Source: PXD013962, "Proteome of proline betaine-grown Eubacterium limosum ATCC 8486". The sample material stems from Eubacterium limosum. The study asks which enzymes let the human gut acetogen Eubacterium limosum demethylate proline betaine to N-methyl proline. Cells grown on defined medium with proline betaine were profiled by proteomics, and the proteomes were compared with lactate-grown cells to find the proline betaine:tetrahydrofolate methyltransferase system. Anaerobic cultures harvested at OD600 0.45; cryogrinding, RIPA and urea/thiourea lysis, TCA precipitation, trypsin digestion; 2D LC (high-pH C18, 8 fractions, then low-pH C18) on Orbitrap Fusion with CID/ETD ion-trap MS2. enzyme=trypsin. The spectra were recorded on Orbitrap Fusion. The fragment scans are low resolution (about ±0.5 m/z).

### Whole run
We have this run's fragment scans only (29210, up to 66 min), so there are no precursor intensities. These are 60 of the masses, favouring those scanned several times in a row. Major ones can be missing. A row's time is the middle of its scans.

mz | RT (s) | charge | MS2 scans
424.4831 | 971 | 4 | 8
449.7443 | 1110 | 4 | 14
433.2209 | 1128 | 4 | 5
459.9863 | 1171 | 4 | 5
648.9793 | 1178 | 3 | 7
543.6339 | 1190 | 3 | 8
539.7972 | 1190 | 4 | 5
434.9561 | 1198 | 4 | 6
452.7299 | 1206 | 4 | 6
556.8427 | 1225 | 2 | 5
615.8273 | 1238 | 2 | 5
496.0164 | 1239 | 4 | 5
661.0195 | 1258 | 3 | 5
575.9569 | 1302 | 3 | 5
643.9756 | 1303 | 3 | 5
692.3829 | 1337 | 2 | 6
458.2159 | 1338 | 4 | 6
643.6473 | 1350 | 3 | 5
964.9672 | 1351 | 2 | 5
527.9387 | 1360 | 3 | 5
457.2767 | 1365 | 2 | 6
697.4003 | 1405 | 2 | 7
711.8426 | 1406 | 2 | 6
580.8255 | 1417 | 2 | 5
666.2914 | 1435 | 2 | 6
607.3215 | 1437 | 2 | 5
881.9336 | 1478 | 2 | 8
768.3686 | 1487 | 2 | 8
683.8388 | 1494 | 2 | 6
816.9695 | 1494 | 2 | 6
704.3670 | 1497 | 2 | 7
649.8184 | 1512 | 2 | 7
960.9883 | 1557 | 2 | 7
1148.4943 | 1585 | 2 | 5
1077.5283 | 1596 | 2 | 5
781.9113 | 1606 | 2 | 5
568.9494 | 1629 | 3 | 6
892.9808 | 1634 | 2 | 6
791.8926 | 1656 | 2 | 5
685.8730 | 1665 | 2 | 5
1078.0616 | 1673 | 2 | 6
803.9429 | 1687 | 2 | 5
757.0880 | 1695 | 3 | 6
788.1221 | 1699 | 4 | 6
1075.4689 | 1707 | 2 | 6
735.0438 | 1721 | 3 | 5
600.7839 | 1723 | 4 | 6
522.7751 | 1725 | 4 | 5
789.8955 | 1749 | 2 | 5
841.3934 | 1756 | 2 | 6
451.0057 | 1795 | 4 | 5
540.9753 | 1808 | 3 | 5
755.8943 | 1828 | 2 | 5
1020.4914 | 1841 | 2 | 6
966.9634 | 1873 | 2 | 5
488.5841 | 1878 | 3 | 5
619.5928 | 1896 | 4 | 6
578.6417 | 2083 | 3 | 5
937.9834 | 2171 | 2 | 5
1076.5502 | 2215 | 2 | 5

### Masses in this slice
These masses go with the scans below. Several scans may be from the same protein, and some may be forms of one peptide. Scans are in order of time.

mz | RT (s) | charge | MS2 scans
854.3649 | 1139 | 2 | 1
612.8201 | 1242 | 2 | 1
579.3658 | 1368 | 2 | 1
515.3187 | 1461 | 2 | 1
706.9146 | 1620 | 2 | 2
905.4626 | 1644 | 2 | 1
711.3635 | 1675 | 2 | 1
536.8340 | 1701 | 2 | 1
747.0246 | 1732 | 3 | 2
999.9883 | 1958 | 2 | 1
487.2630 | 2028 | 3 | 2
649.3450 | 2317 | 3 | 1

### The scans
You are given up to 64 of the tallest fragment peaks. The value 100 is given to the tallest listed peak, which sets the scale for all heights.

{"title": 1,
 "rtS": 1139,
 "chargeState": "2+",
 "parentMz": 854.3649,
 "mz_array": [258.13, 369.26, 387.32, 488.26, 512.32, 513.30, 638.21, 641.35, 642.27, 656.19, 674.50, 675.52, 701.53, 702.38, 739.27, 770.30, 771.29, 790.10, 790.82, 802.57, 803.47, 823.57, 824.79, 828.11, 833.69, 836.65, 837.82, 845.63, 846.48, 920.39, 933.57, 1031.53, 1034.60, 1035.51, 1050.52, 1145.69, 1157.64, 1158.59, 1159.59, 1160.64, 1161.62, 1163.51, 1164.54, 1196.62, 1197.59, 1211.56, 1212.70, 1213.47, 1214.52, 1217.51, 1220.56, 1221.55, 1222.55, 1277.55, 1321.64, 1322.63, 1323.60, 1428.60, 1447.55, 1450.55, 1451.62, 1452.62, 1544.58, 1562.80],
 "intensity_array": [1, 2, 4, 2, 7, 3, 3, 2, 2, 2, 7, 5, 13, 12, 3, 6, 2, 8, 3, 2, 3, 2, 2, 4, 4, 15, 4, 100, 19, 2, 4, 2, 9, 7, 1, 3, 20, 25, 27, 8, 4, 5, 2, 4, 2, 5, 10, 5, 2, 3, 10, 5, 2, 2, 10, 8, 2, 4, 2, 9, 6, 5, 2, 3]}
Peptide call: EKETGETYEESYDK (firm)
Peak labels: b(3)-H2O 369.26 | b(3) 387.32 | y(4) 512.32 | y(5) 641.35 | b(6) 674.50 | y(6) 770.30 | y(6) isotope 771.29 | y(13)²⁺ 790.10 | p-H2O²⁺ 845.63 | b(8)-H2O 920.39 | y(7) 933.57 | y(8) 1034.60 | y(8) isotope 1035.51 | b(9)-NH3 1050.52 | y(9)-H2O 1145.69 | y(9) 1163.51 | y(9) isotope 1164.54 | b(10) 1196.62 | b(10) isotope 1197.59 | y(10) 1220.56 | y(10) isotope 1221.55 | y(11) 1321.64 | y(11) isotope 1322.63 | b(12)-H2O 1428.60 | y(12) 1450.55 | y(12) isotope 1451.62 | b(13)-NH3 1544.58

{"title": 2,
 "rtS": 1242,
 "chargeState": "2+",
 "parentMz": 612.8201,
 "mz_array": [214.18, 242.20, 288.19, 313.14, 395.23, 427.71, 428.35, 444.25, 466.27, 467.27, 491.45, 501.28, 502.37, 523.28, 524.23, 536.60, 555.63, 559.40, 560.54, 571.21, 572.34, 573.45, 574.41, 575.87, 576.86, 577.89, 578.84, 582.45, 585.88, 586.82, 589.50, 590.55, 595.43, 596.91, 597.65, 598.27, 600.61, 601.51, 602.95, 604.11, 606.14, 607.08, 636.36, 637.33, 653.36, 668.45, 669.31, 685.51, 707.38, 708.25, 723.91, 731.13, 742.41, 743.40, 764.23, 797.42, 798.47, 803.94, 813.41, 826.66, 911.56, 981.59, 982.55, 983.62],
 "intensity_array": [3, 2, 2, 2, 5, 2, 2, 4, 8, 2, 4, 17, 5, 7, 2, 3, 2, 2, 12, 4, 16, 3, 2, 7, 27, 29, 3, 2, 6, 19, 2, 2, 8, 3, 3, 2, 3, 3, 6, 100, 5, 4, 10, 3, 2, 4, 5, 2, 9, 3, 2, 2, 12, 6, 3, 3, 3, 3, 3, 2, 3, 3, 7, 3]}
Peptide call: QPDAAGLAGPATR (firm)
Peak labels: a(3) 313.14 | b(4)-NH3 395.23 | y(4) 444.25 | b(5)-NH3 466.27 | b(5)-NH3 isotope 467.27 | y(5) 501.28 | y(5) isotope 502.37 | b(6)-NH3 523.28 | b(6)-NH3 isotope 524.23 | y(6) 572.34 | y(6) isotope 573.45 | p-H2O²⁺ 604.11 | b(7)-NH3 636.36 | b(7)-NH3 isotope 637.33 | b(7) 653.36 | y(7)-NH3 668.45 | b(8)-NH3 707.38 | b(8)-NH3 isotope 708.25 | y(8) 742.41 | y(8) isotope 743.40 | y(9) 813.41 | y(11)-H2O 981.59 | y(11)-NH3 982.55 | y(11)-NH3 isotope 983.62

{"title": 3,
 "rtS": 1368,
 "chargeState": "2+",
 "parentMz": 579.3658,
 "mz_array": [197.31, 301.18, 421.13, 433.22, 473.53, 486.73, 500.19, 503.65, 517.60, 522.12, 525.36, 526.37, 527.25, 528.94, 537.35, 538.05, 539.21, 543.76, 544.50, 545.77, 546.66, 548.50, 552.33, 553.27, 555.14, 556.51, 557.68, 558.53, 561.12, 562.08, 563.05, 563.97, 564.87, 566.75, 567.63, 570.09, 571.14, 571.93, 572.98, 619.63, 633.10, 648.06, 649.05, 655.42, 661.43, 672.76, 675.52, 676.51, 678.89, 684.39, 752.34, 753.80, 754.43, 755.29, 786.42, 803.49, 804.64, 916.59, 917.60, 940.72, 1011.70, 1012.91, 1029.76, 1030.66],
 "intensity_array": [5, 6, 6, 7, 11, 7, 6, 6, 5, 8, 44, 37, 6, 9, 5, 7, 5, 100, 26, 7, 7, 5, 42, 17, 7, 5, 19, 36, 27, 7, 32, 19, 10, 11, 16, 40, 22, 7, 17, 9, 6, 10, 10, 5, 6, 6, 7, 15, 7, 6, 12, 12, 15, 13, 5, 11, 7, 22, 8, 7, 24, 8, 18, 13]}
Peptide call: KLLQTVSGLAK (firm)
Peak labels: p-H2O²⁺ 570.09 | y(7) 675.52 | y(8)-NH3 786.42 | y(8) 803.49 | y(8) isotope 804.64 | y(9) 916.59 | y(9) isotope 917.60 | b(9) 940.72 | b(10) 1011.70 | y(10) 1029.76 | y(10) isotope 1030.66

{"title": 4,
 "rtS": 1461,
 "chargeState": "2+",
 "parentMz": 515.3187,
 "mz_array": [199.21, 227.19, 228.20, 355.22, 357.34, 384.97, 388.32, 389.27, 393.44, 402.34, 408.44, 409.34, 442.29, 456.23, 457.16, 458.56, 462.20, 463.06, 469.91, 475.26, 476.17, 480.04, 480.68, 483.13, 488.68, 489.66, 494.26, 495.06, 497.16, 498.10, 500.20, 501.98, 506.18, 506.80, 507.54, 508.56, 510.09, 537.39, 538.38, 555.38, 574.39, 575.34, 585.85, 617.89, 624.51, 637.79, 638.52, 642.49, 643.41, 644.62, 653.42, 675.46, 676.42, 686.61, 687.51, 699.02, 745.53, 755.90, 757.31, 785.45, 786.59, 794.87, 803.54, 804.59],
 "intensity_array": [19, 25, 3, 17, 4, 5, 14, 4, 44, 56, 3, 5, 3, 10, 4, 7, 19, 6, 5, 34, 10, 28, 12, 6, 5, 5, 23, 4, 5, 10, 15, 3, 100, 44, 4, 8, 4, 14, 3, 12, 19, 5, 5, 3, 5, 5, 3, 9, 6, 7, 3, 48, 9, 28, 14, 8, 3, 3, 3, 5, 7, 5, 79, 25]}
Peptide call: LLQTVSGLAK (firm)
Peak labels: a(2) 199.21 | b(2) 227.19 | b(3) 355.22 | y(4) 388.32 | y(4) isotope 389.27 | y(8)-H2O²⁺ 393.44 | y(8)²⁺ 402.34 | b(4) 456.23 | b(4) isotope 457.16 | y(5) 475.26 | y(5) isotope 476.17 | p-H2O²⁺ 506.18 | b(5)-H2O 537.39 | b(5) 555.38 | y(6) 574.39 | y(6) isotope 575.34 | b(6) 642.49 | y(7) 675.46 | y(7) isotope 676.42 | y(8)-H2O 785.45 | y(8) 803.54 | y(8) isotope 804.59

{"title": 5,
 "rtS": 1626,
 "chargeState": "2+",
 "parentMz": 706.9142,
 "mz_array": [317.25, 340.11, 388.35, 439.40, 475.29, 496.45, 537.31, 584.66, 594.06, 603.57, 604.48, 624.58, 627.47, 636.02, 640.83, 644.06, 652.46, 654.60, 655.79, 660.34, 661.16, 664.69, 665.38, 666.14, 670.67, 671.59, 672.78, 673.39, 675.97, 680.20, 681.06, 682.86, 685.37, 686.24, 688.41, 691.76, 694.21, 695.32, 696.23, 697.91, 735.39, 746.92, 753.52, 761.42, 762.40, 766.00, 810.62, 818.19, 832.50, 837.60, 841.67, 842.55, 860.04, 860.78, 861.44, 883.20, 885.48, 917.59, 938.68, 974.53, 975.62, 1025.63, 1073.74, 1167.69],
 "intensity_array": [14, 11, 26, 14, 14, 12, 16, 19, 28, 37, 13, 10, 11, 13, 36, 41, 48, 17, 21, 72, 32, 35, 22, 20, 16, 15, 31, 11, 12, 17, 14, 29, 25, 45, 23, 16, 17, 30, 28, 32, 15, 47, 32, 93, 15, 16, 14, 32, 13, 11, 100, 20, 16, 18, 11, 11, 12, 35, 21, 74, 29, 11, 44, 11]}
Peptide call: ILIVGGVTGGASAAAR (firm)
Peak labels: y(3) 317.25 | y(4) 388.35 | b(4) 439.40 | y(5) 475.29 | b(5) 496.45 | y(13)²⁺ 537.31 | y(14)²⁺ 594.06 | b(7) 652.46 | y(8) 660.34 | y(8) isotope 661.16 | p-H2O²⁺ 697.91 | b(8) 753.52 | y(9) 761.42 | y(9) isotope 762.40 | b(9) 810.62 | y(11) 917.59 | b(11) 938.68 | y(12) 974.53 | y(12) isotope 975.62 | b(12) 1025.63 | y(13) 1073.74 | b(14) 1167.69

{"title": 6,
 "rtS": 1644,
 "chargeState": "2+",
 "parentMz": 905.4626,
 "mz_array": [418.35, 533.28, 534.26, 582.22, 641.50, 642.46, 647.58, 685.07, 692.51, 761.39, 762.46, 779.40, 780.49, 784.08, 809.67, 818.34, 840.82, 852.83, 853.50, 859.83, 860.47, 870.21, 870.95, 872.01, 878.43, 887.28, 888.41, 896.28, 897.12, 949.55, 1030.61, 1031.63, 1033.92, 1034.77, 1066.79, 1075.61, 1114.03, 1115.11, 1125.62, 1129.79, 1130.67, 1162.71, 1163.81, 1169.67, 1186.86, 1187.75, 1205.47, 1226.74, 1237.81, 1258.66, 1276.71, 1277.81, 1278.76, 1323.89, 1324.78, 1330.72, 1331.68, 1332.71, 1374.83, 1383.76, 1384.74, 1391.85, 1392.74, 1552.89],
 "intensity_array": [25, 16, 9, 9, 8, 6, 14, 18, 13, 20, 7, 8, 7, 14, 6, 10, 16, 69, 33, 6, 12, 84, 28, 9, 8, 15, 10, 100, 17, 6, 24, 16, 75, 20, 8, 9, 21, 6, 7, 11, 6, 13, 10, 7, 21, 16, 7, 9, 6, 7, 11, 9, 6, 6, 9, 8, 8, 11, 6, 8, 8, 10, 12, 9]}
Peptide call: ELNEHGVGLVLDDGVSR with an M+1 precursor (firm)
Peak labels: y(4) 418.35 | y(5) 533.28 | y(7) or b(7)-H2O 761.39 | b(7) 779.40 | y(15)²⁺ 784.08 | y(8) 860.47 | p-H2O²⁺ 896.28 | b(9) 949.55 | y(10) 1030.61 | y(10) isotope 1031.63 | y(11) 1129.79 | y(11) isotope 1130.67 | y(12)-NH3 1169.67 | b(12)-H2O 1258.66 | b(12) 1276.71 | b(12) isotope 1277.81 | b(13)-NH3 1374.83 | b(13) 1391.85

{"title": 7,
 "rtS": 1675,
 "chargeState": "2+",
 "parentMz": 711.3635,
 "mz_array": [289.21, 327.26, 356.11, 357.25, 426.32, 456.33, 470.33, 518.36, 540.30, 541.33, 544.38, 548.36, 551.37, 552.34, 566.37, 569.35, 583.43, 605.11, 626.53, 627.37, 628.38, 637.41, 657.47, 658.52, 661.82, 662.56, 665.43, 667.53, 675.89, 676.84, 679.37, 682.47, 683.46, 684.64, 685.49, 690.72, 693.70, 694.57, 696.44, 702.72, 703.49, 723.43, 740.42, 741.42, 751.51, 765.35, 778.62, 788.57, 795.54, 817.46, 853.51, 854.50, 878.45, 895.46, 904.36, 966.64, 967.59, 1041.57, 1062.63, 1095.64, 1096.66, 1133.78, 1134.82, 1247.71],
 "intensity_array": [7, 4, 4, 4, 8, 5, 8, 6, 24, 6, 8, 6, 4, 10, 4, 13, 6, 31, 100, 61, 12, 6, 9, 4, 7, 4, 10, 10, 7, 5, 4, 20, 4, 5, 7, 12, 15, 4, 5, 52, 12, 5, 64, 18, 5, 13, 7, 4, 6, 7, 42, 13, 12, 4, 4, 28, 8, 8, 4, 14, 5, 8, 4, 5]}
Peptide call: GLPLYIC[Carbamidomethyl]SGTGQR (firm)
Peak labels: y(5) 518.36 | b(5) 544.38 | y(6) 605.11 | y(11)²⁺ 626.53 | b(6) 657.47 | b(6) isotope 658.52 | p-H2O²⁺ 702.72 | y(7) 765.35 | b(7) 817.46 | y(8) 878.45 | b(8) 904.36 | y(9) 1041.57 | b(10) 1062.63 | b(12) 1247.71

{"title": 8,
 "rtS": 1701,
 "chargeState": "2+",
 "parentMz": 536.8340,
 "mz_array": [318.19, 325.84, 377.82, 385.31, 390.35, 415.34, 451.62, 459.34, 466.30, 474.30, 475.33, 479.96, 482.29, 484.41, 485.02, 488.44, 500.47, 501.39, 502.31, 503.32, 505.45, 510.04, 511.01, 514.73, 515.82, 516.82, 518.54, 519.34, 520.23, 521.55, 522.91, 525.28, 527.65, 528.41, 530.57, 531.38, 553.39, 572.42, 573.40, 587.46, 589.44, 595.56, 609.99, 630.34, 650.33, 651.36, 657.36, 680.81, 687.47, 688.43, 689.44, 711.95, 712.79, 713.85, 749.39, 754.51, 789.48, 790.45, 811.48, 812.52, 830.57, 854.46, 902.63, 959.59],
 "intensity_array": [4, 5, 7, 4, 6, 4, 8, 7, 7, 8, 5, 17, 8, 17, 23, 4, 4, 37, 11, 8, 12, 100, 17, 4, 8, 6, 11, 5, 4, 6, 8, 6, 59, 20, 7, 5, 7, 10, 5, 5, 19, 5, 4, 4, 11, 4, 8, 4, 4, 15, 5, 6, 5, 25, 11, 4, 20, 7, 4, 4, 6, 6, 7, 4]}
Peptide call: LGLTVTIVEK (firm)
Peak labels: b(4) 385.31 | b(5)-H2O 466.30 | b(5) 484.41 | y(4) 488.44 | p-H2O²⁺ 527.65 | y(5)-NH3 572.42 | y(5)-NH3 isotope 573.40 | y(5) 589.44 | y(6) 688.43 | y(6) isotope 689.44 | y(7) 789.48 | y(7) isotope 790.45 | y(8) 902.63 | y(9) 959.59

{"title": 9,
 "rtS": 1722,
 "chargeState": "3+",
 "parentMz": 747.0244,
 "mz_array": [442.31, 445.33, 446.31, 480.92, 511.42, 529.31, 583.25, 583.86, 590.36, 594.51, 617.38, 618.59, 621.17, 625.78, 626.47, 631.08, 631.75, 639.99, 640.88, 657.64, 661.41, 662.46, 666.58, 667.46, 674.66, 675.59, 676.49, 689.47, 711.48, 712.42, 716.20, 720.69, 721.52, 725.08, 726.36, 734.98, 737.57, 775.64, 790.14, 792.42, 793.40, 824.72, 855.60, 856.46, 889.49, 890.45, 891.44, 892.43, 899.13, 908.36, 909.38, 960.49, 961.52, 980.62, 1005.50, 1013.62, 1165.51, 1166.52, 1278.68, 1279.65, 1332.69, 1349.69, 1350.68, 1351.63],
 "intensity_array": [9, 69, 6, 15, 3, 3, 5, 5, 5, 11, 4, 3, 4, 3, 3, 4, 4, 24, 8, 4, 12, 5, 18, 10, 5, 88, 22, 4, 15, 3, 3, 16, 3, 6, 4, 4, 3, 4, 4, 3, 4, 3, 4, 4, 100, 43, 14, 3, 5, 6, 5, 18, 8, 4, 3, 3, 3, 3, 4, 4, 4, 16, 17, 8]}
Peptide call: no peptide assigned

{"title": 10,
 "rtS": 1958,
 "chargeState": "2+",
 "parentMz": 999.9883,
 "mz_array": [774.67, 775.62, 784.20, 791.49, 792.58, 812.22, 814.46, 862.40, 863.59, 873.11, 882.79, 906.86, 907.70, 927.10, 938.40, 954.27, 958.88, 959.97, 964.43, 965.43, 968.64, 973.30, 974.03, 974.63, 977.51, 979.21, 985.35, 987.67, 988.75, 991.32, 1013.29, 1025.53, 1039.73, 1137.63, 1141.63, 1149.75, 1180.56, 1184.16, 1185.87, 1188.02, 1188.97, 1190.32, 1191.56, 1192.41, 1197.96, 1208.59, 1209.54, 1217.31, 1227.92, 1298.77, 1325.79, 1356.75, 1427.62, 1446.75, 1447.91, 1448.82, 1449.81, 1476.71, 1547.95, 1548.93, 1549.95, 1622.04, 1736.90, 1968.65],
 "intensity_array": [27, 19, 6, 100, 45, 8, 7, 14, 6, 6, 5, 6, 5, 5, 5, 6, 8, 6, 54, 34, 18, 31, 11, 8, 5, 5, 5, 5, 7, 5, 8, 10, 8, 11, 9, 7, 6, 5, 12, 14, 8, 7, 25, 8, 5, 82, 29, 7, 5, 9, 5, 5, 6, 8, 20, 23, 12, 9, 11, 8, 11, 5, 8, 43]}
Peptide call: NLAC[Carbamidomethyl]LELC[Carbamidomethyl]YAPPYSTVK (good)
Peak labels: y(7) 791.49 | y(7) isotope 792.58 | b(7) 814.46 | y(8) 862.40 | y(8) isotope 863.59 | b(8) 974.63 | y(9) 1025.53 | b(9) 1137.63 | a(10) 1180.56 | y(10) 1185.87 | b(10)-NH3 1191.56 | b(10)-NH3 isotope 1192.41 | b(10) 1208.59 | b(10) isotope 1209.54 | y(11) 1298.77 | y(12) 1427.62 | b(15)-NH3 1736.90

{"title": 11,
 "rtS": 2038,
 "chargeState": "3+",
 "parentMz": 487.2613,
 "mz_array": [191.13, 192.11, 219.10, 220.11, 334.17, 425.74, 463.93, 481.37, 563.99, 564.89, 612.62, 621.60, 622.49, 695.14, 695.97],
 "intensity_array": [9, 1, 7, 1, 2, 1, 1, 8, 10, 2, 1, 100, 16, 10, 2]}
Peptide call: AFDFEIAQILHR (good)
Peak labels: a(2) 191.13 | b(2) 219.10 | b(3) 334.17 | y(9)²⁺ 563.99 | y(10)²⁺ 621.60 | y(11)²⁺ 695.14

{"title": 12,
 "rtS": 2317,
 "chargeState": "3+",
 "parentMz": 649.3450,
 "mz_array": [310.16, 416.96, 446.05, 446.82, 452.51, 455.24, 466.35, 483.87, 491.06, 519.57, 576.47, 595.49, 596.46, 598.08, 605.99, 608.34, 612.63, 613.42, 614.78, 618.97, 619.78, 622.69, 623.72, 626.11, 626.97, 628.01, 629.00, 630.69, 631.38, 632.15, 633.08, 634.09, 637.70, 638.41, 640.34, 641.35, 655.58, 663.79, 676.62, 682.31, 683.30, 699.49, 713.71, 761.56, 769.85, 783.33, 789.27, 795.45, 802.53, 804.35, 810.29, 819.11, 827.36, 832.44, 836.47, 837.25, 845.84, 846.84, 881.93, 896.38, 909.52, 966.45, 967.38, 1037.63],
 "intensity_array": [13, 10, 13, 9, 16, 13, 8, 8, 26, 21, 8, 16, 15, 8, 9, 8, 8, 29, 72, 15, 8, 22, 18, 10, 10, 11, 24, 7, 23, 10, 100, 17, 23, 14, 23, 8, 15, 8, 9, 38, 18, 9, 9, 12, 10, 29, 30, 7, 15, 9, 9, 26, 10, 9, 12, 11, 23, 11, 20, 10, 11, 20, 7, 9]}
Peptide call: DPVNVLGTIAGNISEGVYK (good)
Peak labels: y(2) 310.16 | b(9)²⁺ or y(8)²⁺ 455.24 | y(4) 466.35 | y(9)²⁺ 483.87 | b(10)²⁺ 491.06 | y(10)²⁺ or b(11)²⁺ 519.57 | b(13)²⁺ 633.08 | b(6) 638.41 | b(14)²⁺ 676.62 | y(6) 682.31 | y(6) isotope 683.30 | y(7) 795.45 | b(17)²⁺ 819.11 | y(8) or b(9) 909.52 | y(9) 966.45 | y(9) isotope 967.38 | b(11) or y(10) 1037.63

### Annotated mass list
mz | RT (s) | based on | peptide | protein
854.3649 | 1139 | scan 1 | EKETGETYEESYDK | CoA-disulfide reductase (A0AAC9QU30)
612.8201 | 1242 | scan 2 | QPDAAGLAGPATR | CoA-disulfide reductase (A0AAC9QU30)
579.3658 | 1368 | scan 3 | KLLQTVSGLAK | CoA-disulfide reductase (A0AAC9QU30)
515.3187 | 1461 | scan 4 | LLQTVSGLAK | CoA-disulfide reductase (A0AAC9QU30)
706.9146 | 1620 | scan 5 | ILIVGGVTGGASAAAR | CoA-disulfide reductase (A0AAC9QU30)
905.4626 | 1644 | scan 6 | ELNEHGVGLVLDDGVSR with an M+1 precursor | CoA-disulfide reductase (A0AAC9QU30)
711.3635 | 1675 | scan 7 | GLPLYIC[Carbamidomethyl]SGTGQR | CoA-disulfide reductase (A0AAC9QU30)
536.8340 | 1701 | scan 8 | LGLTVTIVEK | CoA-disulfide reductase (A0AAC9QU30)
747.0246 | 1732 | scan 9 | unassigned | -
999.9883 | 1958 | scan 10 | NLAC[Carbamidomethyl]LELC[Carbamidomethyl]YAPPYSTVK | CoA-disulfide reductase (A0AAC9QU30)
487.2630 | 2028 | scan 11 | AFDFEIAQILHR | CoA-disulfide reductase (A0AAC9QU30)
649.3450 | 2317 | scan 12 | DPVNVLGTIAGNISEGVYK | CoA-disulfide reductase (A0AAC9QU30)

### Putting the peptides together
- Scans 1, 2, 3, 4, 5, 6, 7, 8, 10, 11 and 12: 11 peptides of CoA-disulfide reductase (B2M23_09010, A0AAC9QU30). These scans cover residues 4-19, 58-68, 94-107, 173-182, 189-217, 300-312, 424-459 and 513-525 of its 560 residues.